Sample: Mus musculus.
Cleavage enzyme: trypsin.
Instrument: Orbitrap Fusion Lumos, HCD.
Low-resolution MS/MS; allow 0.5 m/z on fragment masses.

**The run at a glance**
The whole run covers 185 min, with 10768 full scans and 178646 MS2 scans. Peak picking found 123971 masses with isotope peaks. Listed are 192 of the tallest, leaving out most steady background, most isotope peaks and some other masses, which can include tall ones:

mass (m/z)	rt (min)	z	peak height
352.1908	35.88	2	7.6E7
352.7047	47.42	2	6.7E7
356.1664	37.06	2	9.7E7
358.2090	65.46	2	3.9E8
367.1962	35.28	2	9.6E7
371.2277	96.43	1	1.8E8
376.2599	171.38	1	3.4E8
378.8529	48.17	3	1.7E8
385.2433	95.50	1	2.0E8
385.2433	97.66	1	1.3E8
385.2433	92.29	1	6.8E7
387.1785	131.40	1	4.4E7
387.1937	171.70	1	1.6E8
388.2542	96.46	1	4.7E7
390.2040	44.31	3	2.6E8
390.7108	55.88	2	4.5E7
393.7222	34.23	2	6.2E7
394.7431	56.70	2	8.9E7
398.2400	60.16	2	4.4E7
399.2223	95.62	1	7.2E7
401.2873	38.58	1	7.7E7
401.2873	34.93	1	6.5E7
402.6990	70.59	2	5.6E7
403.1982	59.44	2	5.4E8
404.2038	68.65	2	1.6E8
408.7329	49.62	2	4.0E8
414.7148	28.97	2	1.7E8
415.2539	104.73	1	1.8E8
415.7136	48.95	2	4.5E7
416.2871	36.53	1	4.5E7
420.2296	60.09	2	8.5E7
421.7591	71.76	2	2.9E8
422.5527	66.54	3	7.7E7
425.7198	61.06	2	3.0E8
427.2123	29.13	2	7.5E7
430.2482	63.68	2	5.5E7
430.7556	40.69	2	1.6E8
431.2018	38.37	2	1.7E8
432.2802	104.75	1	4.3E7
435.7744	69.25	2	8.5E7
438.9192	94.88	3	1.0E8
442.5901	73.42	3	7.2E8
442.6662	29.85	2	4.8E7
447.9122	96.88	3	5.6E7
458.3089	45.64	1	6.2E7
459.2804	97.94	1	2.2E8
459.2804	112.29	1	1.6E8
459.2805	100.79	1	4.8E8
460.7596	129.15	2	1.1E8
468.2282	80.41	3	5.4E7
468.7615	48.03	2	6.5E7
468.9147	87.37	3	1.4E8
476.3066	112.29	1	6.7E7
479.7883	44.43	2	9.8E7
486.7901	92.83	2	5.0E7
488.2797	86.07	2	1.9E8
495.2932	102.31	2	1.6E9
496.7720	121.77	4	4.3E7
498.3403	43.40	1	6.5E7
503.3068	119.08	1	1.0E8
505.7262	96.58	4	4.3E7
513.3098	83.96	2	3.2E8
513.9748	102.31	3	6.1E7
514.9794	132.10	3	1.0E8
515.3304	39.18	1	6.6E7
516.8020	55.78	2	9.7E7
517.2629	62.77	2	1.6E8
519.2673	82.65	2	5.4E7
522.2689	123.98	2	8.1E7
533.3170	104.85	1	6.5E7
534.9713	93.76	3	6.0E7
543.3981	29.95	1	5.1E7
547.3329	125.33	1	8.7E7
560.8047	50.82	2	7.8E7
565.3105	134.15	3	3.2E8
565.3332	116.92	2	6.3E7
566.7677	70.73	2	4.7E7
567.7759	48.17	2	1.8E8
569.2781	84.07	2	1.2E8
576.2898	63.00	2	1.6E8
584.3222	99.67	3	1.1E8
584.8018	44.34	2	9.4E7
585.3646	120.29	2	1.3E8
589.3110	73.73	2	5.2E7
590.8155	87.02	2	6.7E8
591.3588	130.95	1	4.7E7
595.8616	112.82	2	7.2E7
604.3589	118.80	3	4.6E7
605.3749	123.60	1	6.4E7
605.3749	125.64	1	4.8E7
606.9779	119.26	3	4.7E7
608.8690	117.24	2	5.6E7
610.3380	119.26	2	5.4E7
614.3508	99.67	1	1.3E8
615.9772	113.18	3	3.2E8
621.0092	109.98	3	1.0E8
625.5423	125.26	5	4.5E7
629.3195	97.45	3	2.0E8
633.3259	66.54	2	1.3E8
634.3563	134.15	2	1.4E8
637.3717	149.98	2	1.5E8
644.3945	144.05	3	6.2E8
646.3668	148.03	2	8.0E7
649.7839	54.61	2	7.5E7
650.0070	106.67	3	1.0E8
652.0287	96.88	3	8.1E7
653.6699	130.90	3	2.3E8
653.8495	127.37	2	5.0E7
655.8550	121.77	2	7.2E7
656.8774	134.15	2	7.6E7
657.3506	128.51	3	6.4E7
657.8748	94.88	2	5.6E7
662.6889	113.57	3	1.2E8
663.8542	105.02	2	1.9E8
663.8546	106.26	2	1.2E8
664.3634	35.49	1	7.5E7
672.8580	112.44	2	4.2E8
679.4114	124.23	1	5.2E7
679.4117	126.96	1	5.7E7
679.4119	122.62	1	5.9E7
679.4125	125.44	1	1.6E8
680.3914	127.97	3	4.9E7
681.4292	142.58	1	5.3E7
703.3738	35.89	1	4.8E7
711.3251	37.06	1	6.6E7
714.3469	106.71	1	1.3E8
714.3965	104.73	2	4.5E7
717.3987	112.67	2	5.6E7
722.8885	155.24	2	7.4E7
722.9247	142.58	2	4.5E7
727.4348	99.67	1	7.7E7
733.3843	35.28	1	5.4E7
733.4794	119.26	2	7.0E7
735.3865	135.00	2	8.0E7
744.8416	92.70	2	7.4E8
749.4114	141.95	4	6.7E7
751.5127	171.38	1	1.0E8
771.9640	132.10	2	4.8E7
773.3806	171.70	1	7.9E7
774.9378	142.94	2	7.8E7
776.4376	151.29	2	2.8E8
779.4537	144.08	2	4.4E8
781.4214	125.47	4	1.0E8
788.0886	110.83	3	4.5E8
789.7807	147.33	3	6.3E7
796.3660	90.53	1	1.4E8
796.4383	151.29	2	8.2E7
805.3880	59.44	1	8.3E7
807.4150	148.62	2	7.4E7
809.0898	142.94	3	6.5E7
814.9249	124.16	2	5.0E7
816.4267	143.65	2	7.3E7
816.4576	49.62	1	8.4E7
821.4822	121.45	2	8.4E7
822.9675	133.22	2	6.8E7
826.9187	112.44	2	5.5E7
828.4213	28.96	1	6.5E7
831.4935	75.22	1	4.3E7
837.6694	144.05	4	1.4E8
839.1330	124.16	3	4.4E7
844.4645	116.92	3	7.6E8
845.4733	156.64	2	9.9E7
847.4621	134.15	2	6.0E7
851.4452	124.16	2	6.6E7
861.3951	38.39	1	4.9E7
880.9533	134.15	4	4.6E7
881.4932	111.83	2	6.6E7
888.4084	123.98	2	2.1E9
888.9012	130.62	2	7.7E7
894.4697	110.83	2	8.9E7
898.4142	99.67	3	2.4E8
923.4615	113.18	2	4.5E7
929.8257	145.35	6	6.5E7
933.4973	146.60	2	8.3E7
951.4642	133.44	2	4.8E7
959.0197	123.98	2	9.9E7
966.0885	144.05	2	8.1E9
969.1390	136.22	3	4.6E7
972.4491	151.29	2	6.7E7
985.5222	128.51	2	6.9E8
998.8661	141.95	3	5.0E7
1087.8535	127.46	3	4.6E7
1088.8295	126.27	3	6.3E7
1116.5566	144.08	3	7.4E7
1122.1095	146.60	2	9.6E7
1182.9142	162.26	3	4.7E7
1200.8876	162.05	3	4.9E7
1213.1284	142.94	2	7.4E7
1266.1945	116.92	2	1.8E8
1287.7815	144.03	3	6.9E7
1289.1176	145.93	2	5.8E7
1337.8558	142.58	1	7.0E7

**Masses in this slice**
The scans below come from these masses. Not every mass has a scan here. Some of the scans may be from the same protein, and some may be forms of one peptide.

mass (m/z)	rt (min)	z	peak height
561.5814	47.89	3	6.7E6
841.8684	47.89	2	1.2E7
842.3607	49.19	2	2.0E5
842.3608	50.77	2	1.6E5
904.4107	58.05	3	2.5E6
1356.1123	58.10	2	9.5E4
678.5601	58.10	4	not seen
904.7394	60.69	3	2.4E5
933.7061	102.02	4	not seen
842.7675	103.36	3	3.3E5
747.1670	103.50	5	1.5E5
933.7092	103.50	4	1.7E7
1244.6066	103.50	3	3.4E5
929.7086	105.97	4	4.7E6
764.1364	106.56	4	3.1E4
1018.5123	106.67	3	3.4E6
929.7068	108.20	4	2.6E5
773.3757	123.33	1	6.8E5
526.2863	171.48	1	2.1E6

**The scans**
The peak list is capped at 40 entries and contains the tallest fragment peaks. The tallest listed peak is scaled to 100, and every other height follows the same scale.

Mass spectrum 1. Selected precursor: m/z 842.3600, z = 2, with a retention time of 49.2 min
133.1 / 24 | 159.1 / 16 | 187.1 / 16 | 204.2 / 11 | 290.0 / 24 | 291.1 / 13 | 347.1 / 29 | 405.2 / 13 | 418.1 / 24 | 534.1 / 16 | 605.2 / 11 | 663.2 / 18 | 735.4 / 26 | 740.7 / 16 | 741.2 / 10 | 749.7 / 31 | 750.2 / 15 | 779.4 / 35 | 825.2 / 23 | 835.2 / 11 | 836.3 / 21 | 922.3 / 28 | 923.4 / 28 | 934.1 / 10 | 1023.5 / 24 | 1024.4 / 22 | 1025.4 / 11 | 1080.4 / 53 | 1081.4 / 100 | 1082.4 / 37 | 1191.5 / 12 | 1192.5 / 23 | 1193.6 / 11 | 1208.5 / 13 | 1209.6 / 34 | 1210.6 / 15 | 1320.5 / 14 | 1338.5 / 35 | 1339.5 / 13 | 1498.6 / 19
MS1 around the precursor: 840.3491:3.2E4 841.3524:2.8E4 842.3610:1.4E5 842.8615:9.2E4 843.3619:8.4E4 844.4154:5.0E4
Leading candidate: SVC(cam)EQGTSTAEQ(deam)NSGK [80%]; SVC(cam)EQGTSTAEQN(deam)SGK [20%]
The peaks do not settle the modification site.
Source protein: TP53-binding protein 1 (Tp53bp1, P70399)
Interpreted peaks, taking the likeliest candidate: a2 (159.1), b2 (187.1), y2 (204.2), y3 (291.1), b3 (347.1), y4 (405.2), y8++ (418.1), y5 (534.1), y12++ (605.2), y6 (663.2), y14++ (749.7), y8 (835.2), y9 (922.3), y10 (1023.5), y11 (1080.4), y12-NH3 (1191.5), y12 (1208.5), y13-NH3 (1320.5)

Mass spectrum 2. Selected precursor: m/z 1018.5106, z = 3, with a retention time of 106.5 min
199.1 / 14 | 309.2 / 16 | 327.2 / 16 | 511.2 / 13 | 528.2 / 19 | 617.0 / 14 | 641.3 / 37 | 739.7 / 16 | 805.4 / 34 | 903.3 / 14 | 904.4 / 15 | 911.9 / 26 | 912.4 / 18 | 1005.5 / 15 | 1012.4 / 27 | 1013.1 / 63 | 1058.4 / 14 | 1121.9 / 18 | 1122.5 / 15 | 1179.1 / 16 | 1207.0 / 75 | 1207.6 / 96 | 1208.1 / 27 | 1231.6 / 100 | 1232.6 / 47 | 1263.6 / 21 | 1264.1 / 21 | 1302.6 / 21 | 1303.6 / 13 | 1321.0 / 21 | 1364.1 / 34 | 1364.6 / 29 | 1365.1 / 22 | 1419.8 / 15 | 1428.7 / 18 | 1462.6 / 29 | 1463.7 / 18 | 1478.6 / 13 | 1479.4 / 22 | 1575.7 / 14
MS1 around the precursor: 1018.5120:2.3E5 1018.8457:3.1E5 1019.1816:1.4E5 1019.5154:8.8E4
Leading candidate: PTQSNIGIQTVDHSLC(cam)APETVSAATQTVK [99%]
Source protein: TP53-binding protein 1 (Tp53bp1, P70399)
Interpreted peaks: b2 (199.1), b3-H2O (309.2), b3 (327.2), b5-NH3 (511.2), b5 (528.2), b6 (641.3), b14++ (739.7), y8 (805.4), y9 (904.4), b17++ (911.9), y10 (1005.5), y20++ (1058.4), y21++ (1121.9), y23++ (1207.6), y12 (1231.6), y12 iso1 (1232.6), y24++ (1264.1), y13 (1302.6), y13 iso1 (1303.6), y25++ (1321.0), y26++ (1364.1), y27++ (1428.7), y14 (1462.6), y14 iso1 (1463.7), b14 or y28++ (1478.6), y15 (1575.7)

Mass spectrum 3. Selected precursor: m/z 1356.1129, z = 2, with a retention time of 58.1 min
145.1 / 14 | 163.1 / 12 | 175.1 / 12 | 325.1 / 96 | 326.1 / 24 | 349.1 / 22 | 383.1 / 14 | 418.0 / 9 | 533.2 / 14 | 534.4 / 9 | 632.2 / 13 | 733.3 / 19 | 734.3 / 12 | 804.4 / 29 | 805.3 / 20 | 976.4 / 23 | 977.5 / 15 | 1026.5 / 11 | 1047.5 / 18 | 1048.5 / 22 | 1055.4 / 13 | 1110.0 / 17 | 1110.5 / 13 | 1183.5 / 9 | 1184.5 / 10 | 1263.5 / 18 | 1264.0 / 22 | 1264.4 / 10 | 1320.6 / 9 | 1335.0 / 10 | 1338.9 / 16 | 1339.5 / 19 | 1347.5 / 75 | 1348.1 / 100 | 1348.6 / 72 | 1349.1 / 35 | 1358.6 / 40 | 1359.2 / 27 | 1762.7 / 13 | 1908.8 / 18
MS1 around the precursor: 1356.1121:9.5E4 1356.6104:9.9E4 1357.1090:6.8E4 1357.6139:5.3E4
Leading candidate: SVC(cam)EQGTSTAEQNSGKQDATVQTER [90%]
Source protein: TP53-binding protein 1 (Tp53bp1, P70399)
Interpreted peaks: y1 (175.1), y4 (533.2), y5 (632.2), y6 (733.3), y7 (804.4), y9 (1047.5), y22++ (1183.5), y23++ (1263.5), p-H2O++ (1347.5)

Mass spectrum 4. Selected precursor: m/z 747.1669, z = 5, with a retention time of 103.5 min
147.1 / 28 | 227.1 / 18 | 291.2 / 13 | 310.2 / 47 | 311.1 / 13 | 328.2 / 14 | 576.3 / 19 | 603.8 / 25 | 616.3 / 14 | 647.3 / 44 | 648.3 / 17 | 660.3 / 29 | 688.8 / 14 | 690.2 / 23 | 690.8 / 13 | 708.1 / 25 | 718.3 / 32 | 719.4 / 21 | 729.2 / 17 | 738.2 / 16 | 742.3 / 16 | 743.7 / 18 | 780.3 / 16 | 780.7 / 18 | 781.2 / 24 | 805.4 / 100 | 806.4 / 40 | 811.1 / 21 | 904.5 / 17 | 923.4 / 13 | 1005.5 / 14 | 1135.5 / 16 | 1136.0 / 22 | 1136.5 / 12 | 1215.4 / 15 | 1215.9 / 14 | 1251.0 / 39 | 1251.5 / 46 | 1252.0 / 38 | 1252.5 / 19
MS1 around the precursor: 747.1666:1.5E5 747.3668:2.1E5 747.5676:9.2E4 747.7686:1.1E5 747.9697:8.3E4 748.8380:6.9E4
Compared with scan 2, this peptide measures about 678.29 Da heavier. Shared peaks include scan 2's y8 and y9. Shifted by that mass, divided by the ion's charge: scan 2's b17++ to 1251.5 (b22++ here).
Leading candidate: M(ox)LM(ox)DRPTQSNIGIQTVDHSLC(cam)APETVSAATQTVK [90%]
Source protein: TP53-binding protein 1 (Tp53bp1, P70399)
Interpreted peaks: y1 (147.1), y5 (576.3), b10++ (603.8), y12++ (616.3), y6 (647.3), y6 iso1 (648.3), b11++ (660.3), b12++ (688.8), b18+++ (690.8), y7 (718.3), p-H2O^5 (743.7), y8 (805.4), y8 iso1 (806.4), y9 (904.5), b8 or y10 (1005.5), b20++ (1136.0), b21++ (1215.4), b22++ (1251.5)

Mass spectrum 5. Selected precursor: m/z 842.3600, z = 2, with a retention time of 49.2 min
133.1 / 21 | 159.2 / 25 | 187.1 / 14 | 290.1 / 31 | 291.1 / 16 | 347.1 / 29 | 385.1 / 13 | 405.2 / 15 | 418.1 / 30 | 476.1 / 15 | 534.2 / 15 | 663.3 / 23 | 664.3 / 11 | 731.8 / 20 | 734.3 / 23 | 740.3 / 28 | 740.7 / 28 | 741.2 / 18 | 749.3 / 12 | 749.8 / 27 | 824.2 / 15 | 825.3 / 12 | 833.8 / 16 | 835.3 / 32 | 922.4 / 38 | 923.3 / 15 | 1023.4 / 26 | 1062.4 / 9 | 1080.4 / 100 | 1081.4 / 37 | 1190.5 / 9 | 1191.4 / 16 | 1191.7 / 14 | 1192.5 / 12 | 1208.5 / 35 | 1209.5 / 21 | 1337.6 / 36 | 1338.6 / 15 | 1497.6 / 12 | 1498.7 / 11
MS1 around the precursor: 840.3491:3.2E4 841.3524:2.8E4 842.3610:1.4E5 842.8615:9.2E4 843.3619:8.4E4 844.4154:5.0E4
Leading candidate: SVC(cam)EQGTSTAEQ(deam)NSGK [80%]; SVC(cam)EQGTSTAEQN(deam)SGK [20%]
The peaks do not settle the modification site.
Source protein: TP53-binding protein 1 (Tp53bp1, P70399)
Interpreted peaks, taking the likeliest candidate: a2 (159.2), b2 (187.1), y3 (291.1), b3 (347.1), y4 (405.2), y8++ (418.1), b4 (476.1), y5 (534.2), y6 (663.3), y6 iso1 (664.3), y7 (734.3), y14-H2O++ (740.3), y14++ (749.8), y8 (835.3), y9 (922.4), y9 iso1 (923.3), y10 (1023.4), y11-H2O (1062.4), y11 (1080.4), y11 iso1 (1081.4), y12-H2O (1190.5), y12-NH3 (1191.4), y12 (1208.5), y12 iso1 (1209.5), y13 (1337.6), y13 iso1 (1338.6), y14 (1497.6), y14 iso1 (1498.7)

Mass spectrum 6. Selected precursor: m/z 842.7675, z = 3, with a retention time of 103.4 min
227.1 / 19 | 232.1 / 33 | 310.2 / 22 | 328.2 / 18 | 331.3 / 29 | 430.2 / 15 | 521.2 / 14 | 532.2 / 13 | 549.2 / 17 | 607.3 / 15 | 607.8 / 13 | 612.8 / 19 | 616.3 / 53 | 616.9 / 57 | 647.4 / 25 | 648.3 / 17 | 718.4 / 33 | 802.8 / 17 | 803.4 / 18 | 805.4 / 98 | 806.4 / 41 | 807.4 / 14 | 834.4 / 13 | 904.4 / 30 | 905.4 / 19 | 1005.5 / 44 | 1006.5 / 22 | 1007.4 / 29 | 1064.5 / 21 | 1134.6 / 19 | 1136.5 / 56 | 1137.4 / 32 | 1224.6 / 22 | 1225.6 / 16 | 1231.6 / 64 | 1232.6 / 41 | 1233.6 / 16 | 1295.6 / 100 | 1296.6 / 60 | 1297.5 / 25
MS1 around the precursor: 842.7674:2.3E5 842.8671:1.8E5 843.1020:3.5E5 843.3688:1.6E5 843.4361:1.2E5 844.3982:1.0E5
Compared with scan 2, this peptide measures about 527.23 Da lighter. Shared peaks include scan 2's y8, y9, y10 and y12.
Leading candidate: IGIQTVDHSLC(cam)APETVSAATQTVK [90%]
Source protein: TP53-binding protein 1 (Tp53bp1, P70399)
Interpreted peaks: y12-H2O++ (607.3), b11++ (612.8), y12++ (616.3), y6 (647.4), y7 (718.4), b15-H2O++ (802.8), y8 (805.4), y8 iso1 (806.4), y9 (904.4), y9 iso1 (905.4), y10 (1005.5), y10 iso1 (1006.5), y19++ (1007.4), b10 (1064.5), y11 (1134.6), b11 (1224.6), b11 iso1 (1225.6), y12 (1231.6), y12 iso1 (1232.6), b12 (1295.6), b12 iso1 (1296.6)

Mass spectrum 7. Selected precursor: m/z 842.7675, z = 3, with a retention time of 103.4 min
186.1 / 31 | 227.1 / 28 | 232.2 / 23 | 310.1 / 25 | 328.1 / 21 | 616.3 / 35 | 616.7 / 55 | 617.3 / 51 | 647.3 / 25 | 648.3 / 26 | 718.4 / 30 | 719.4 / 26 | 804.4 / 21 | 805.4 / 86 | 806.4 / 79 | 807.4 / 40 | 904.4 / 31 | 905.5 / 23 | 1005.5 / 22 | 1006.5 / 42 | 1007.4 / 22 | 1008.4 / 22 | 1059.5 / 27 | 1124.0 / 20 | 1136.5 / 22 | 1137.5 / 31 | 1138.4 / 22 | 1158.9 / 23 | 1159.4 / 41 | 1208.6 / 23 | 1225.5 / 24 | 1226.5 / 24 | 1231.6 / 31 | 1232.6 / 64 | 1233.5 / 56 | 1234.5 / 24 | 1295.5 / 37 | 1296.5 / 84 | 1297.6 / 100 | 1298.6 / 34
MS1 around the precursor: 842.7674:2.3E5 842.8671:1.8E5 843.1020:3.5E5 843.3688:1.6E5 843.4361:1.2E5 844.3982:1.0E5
Same precursor as scan 6 and at about the same time. Recurring here: scan 6's b12, y6, y7, y8, y9, y10, y12 and y12++.
Leading candidate: IGIQTVDHSLC(cam)APETVSAATQTVK [90%]
Source protein: TP53-binding protein 1 (Tp53bp1, P70399)
Interpreted peaks: y12++ (616.7), y6 (647.3), b12++ (648.3), y7 (718.4), y8 (805.4), y9 (904.4), y9 iso1 (905.5), y10 (1005.5), y12 (1231.6), b12 (1295.5)

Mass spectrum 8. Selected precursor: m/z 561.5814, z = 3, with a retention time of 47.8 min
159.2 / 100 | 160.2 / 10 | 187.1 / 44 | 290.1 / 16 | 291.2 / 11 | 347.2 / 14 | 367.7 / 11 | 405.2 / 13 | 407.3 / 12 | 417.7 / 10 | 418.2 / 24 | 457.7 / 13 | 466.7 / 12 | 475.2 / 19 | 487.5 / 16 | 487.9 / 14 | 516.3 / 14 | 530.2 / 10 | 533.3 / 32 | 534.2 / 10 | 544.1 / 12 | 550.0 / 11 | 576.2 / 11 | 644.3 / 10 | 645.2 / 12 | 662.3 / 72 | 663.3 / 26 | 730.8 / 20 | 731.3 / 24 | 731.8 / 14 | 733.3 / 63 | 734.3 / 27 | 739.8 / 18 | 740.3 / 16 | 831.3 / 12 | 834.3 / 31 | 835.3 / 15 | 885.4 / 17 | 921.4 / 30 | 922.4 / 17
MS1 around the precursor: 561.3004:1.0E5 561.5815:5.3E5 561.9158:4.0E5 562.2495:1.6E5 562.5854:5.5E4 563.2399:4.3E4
Leading candidate: SVC(cam)EQGTSTAEQNSGK [99%]
Source protein: TP53-binding protein 1 (Tp53bp1, P70399)
Interpreted peaks: a2 (159.2), b2 (187.1), b3 (347.2), y4 (405.2), y8++ (417.7), b9-H2O++ (466.7), y5-NH3 (516.3), y5 (533.3), y5 iso1 (534.2), b11++ or a5 (576.2), y6-H2O or b6-NH3 (644.3), y6-NH3 (645.2), y6 (662.3), y6 iso1 (663.3), b14-H2O++ (731.3), y7 (733.3), y7 iso1 (734.3), b8-H2O (831.3), y8 (834.3), y8 iso1 (835.3), y9 (921.4), y9 iso1 (922.4)

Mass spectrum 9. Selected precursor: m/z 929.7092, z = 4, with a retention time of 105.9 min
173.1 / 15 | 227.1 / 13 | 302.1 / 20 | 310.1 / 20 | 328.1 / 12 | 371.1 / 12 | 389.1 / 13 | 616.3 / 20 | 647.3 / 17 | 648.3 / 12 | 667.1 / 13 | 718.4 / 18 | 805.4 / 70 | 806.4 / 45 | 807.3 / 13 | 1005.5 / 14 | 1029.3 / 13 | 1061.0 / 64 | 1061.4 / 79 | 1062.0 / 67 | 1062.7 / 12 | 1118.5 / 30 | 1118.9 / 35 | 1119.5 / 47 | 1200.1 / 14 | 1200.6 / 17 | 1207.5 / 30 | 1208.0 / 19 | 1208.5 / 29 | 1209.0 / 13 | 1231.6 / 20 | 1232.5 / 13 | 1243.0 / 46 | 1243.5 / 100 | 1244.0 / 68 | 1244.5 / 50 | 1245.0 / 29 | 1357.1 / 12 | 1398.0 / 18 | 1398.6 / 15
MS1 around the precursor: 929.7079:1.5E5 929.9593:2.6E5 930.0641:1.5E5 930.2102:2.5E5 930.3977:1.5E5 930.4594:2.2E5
Leading candidate: MLM(ox)DRPTQSNIGIQTVDHSLC(cam)APETVSAATQTVK [30%]; M(ox)LMDRPTQSNIGIQTVDHSLC(cam)APETVSAATQTVK [30%]
The peaks do not settle the modification site.
Source protein: TP53-binding protein 1 (Tp53bp1, P70399), if the peptide is right
Interpreted peaks, taking the likeliest candidate: b2-H2O (227.1), y12++ (616.3), y6 (647.3), y7 (718.4), y8 (805.4), y8 iso1 (806.4), y10 (1005.5), b19-H2O++ (1062.0), b21++ (1208.0), y12 (1231.6), y12 iso1 (1232.5), b22++ (1243.5), b25-H2O++ or b25-NH3++ (1398.0)

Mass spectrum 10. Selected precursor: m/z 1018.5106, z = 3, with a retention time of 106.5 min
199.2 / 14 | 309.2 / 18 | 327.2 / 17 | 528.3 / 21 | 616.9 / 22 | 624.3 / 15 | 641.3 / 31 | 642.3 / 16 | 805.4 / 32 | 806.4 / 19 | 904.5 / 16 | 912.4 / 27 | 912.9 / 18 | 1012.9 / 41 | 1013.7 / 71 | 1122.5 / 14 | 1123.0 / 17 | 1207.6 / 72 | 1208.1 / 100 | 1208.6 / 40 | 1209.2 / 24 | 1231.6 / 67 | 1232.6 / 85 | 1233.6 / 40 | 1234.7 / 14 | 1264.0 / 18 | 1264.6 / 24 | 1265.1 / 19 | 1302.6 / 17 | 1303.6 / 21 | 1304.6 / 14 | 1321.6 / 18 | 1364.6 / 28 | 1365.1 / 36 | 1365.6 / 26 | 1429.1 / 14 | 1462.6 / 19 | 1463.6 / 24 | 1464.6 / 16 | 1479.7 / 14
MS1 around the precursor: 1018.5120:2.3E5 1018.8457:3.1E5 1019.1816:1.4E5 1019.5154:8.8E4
Same precursor as scan 2 and at about the same time. The peaks in common include that scan's b17++, y8, y9, y12, y13, y14, y23++ and y24++.
Leading candidate: PTQSNIGIQTVDHSLC(cam)APETVSAATQTVK [90%]
Source protein: TP53-binding protein 1 (Tp53bp1, P70399)
Interpreted peaks: b2 (199.2), b3-H2O (309.2), b3 (327.2), b5 (528.3), b6-NH3 (624.3), b6 (641.3), b6 iso1 (642.3), y8 (805.4), y8 iso1 (806.4), y9 (904.5), b17++ (912.4), b11-NH3 or y21++ (1122.5), y23++ (1207.6), y12 (1231.6), y24++ (1264.0), y13 (1302.6), y26++ (1364.6), y14 (1462.6)

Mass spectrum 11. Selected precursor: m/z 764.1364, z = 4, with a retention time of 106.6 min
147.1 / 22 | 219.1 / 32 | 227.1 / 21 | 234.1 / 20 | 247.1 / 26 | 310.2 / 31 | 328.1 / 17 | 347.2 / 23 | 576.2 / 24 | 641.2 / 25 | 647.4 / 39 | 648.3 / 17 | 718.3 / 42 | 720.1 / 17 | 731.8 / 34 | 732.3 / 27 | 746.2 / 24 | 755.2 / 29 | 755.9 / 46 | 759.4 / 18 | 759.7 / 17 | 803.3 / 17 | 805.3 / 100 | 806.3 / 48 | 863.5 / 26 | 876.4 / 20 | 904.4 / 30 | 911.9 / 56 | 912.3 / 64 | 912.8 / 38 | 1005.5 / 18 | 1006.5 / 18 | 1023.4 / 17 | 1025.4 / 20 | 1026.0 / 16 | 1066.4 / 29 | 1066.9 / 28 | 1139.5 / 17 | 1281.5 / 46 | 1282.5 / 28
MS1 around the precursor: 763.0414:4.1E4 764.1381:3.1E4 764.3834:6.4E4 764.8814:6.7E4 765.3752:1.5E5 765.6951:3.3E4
Same neutral mass as scan 2, in a different charge state and at about the same time. Recurring here: that scan's b6, b17++, y8, y9 and y10.
Leading candidate: PTQSNIGIQTVDHSLC(cam)APETVSAATQTVK [90%]
Source protein: TP53-binding protein 1 (Tp53bp1, P70399)
Interpreted peaks: y1 (147.1), b3-NH3 (310.2), y3 (347.2), y5 (576.2), b6 (641.2), y6 (647.4), y6 iso1 (648.3), y7 (718.3), y14++ (731.8), p-H2O++++ (759.7), y8 (805.3), y8 iso1 (806.3), b16++ (876.4), y9 (904.4), b17++ (912.3), y10 (1005.5), b10-NH3 (1023.4), b19++ (1025.4), b20-H2O++ (1066.4), b11 (1139.5), b25-H2O++ or b25-NH3++ (1281.5)

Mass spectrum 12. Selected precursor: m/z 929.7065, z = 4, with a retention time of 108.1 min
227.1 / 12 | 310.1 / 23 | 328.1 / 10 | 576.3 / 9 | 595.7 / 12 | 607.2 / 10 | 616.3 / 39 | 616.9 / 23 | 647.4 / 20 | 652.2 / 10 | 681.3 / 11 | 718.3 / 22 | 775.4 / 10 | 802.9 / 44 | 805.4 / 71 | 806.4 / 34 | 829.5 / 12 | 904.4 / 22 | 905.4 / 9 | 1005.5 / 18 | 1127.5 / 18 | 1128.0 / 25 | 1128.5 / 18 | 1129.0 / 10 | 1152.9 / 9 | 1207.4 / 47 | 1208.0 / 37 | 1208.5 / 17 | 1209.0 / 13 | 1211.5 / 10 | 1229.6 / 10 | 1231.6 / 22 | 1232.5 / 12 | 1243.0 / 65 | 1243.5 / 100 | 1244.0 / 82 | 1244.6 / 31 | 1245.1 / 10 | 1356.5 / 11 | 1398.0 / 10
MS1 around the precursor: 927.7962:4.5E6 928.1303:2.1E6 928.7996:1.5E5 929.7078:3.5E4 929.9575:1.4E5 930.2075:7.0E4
Leading candidate: MLM(ox)DRPTQSNIGIQTVDHSLC(cam)APETVSAATQTVK [50%]; M(ox)LMDRPTQSNIGIQTVDHSLC(cam)APETVSAATQTVK [40%]
The peaks do not settle the modification site.
Source protein: TP53-binding protein 1 (Tp53bp1, P70399)
Interpreted peaks, taking the likeliest candidate: b2-H2O (227.1), y5 (576.3), b10++ (595.7), y12++ (616.3), y6 (647.4), b11++ or y13++ (652.2), b12++ (681.3), y7 (718.3), y8 (805.4), y8 iso1 (806.4), y9 (904.4), y9 iso1 (905.4), y10 (1005.5), b20++ (1128.0), b21++ (1208.0), y12 (1231.6), y12 iso1 (1232.5), b22++ (1243.5), b24++ (1356.5)

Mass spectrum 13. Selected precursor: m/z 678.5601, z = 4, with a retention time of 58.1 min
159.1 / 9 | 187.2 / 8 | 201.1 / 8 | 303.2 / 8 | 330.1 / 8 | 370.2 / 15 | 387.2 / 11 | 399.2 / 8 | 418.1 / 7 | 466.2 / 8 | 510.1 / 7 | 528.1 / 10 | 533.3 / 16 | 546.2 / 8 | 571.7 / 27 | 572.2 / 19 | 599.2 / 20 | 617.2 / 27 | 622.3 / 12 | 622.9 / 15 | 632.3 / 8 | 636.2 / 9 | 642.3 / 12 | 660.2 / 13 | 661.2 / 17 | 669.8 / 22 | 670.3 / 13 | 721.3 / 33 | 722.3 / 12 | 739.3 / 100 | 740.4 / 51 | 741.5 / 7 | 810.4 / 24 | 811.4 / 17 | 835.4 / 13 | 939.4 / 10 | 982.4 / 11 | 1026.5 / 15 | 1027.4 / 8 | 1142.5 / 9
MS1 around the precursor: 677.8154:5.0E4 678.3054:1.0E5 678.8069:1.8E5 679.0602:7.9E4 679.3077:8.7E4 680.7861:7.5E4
Leading candidate: SVC(cam)EQGTSTAEQNSGKQDATVQTER [90%]
Source protein: TP53-binding protein 1 (Tp53bp1, P70399)
Interpreted peaks: a2 (159.1), b2 (187.2), b3-NH3 (330.1), y3-H2O (387.2), y4 (533.3), y5 (632.3), y12++ (660.2), b6 (661.2), y19++ (1026.5)

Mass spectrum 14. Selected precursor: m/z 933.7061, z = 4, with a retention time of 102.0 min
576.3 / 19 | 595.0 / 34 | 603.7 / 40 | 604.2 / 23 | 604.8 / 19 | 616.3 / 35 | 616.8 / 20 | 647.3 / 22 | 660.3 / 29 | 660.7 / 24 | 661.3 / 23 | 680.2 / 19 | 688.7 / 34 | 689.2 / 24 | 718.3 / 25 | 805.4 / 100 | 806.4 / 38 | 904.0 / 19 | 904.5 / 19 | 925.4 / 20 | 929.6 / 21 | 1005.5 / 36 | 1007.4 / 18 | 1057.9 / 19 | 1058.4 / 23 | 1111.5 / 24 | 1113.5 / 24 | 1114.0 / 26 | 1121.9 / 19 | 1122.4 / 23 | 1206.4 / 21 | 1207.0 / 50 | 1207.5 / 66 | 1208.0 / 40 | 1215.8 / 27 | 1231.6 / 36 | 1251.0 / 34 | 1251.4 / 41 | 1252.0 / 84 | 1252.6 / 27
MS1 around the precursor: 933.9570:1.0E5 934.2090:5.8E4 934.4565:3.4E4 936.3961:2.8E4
The same neutral mass as scan 4, at another charge, but 2 min earlier. Shared peaks include scan 4's b21++, b22++, y5, y6, y7, y8, y9 and y12++.
Leading candidate: M(ox)LM(ox)DRPTQSNIGIQTVDHSLC(cam)APETVSAATQTVK [90%]
Source protein: TP53-binding protein 1 (Tp53bp1, P70399)
Interpreted peaks: y5 (576.3), b10++ (603.7), y12++ (616.3), y6 (647.3), b11++ (660.3), b12++ (688.7), y7 (718.3), y8 (805.4), y8 iso1 (806.4), y9 (904.5), y10 (1005.5), y19++ (1007.4), y20++ (1058.4), y21++ (1122.4), b10 (1206.4), y23++ (1207.5), b21++ (1215.8), y12 (1231.6), b22++ (1251.4)

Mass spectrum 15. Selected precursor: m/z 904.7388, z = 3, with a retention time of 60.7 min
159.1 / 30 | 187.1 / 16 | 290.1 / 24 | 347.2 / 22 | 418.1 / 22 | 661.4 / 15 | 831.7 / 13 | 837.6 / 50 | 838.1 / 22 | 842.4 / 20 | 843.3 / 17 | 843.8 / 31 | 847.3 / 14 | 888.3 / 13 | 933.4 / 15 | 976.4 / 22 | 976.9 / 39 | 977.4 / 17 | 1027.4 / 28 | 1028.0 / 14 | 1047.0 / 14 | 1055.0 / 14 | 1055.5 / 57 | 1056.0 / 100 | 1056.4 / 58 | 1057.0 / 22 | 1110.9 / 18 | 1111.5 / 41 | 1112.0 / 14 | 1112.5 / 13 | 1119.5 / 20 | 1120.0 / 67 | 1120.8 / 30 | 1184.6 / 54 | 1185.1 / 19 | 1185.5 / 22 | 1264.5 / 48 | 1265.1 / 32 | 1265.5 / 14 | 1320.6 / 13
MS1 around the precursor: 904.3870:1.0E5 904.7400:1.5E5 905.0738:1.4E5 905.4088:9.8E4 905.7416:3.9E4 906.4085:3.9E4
Leading candidate: SVC(cam)EQGTSTAEQNSGKQ(deam)DATVQTER [25%]; SVC(cam)EQGTSTAEQNSGKQDATVQ(deam)TER [20%]; SVC(cam)EQGTSTAEQNSGKQDATVQTER(cit) [20%]; SVC(cam)EQGTSTAEQN(deam)SGKQDATVQTER [5%]
The peaks do not settle the modification site.
Source protein: TP53-binding protein 1 (Tp53bp1, P70399), if the peptide is right
Interpreted peaks, taking the likeliest candidate: a2 (159.1), b2 (187.1), b3 (347.2), b6 (661.4), y15-H2O++ (837.6), b9-NH3 (933.4), y18++ (976.4), y20++ (1055.5), y21++ (1119.5), y12 (1320.6)

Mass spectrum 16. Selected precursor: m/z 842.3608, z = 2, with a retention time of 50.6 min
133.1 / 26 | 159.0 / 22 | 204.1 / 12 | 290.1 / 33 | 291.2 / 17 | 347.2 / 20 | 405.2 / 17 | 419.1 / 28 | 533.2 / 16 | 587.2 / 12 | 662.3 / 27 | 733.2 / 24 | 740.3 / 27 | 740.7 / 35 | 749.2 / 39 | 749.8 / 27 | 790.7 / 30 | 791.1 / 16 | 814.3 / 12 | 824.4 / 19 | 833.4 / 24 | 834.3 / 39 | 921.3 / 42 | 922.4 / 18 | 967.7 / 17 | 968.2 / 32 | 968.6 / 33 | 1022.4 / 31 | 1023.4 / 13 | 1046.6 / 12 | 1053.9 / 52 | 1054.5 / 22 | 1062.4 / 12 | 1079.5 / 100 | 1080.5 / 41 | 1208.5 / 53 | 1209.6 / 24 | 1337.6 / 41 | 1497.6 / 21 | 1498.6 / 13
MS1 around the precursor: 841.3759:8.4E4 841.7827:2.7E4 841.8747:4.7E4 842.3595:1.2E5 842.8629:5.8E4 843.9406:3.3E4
Against scan 8, the neutral mass is about 0.98 Da heavier. Recurring here: that scan's b3, y4, y5, y7, y8 and y9.
Leading candidate: SVC(cam)EQ(deam)GTSTAEQNSGK [95%]
Source protein: TP53-binding protein 1 (Tp53bp1, P70399)
Interpreted peaks: a2 (159.0), y2 (204.1), y3 (291.2), b3 (347.2), y4 (405.2), y5 (533.2), b5-H2O (587.2), y6 or b6 (662.3), y7 (733.2), y14-H2O++ (740.3), y14++ (749.2), p-H2O++ (833.4), y8 (834.3), y9 (921.3), y9 iso1 (922.4), y10 (1022.4), y10 iso1 (1023.4), y11-NH3 (1062.4), y11 (1079.5), y11 iso1 (1080.5), y12 (1208.5), y12 iso1 (1209.6), y13 (1337.6), y14 (1497.6), y14 iso1 (1498.6)

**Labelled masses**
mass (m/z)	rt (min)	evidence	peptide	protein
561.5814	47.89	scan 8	SVC(cam)EQGTSTAEQNSGK	Tp53bp1
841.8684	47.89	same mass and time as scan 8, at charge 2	SVC(cam)EQGTSTAEQNSGK	Tp53bp1
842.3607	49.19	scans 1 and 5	SVC(cam)EQGTSTAEQ(deam)NSGK (site uncertain)	Tp53bp1
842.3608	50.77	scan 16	SVC(cam)EQ(deam)GTSTAEQNSGK	Tp53bp1
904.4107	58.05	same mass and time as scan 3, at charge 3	SVC(cam)EQGTSTAEQNSGKQDATVQTER	Tp53bp1
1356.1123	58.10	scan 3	SVC(cam)EQGTSTAEQNSGKQDATVQTER	Tp53bp1
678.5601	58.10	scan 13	SVC(cam)EQGTSTAEQNSGKQDATVQTER	Tp53bp1
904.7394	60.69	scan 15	SVC(cam)EQGTSTAEQNSGKQ(deam)DATVQTER (only a guess)	Tp53bp1, if the peptide is right
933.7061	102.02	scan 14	M(ox)LM(ox)DRPTQSNIGIQTVDHSLC(cam)APETVSAATQTVK	Tp53bp1
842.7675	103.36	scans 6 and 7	IGIQTVDHSLC(cam)APETVSAATQTVK	Tp53bp1
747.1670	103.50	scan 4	M(ox)LM(ox)DRPTQSNIGIQTVDHSLC(cam)APETVSAATQTVK	Tp53bp1
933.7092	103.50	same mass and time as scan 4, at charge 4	M(ox)LM(ox)DRPTQSNIGIQTVDHSLC(cam)APETVSAATQTVK	Tp53bp1
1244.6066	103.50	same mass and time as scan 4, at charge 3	M(ox)LM(ox)DRPTQSNIGIQTVDHSLC(cam)APETVSAATQTVK	Tp53bp1
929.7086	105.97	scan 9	MLM(ox)DRPTQSNIGIQTVDHSLC(cam)APETVSAATQTVK (only a guess)	Tp53bp1, if the peptide is right
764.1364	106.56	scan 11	PTQSNIGIQTVDHSLC(cam)APETVSAATQTVK	Tp53bp1
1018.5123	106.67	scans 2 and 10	PTQSNIGIQTVDHSLC(cam)APETVSAATQTVK	Tp53bp1
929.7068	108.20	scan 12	MLM(ox)DRPTQSNIGIQTVDHSLC(cam)APETVSAATQTVK (site uncertain)	Tp53bp1
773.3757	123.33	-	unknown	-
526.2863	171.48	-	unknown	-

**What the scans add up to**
- Scans 1, 2, 3, 4, 5, 6, 7, 8, 10, 11, 12, 13, 14 and 16: 5 peptides of TP53-binding protein 1 (Tp53bp1, P70399). These scans cover residues 1139-1197 of its 1969 residues. Scans 9 and 15 may belong here too.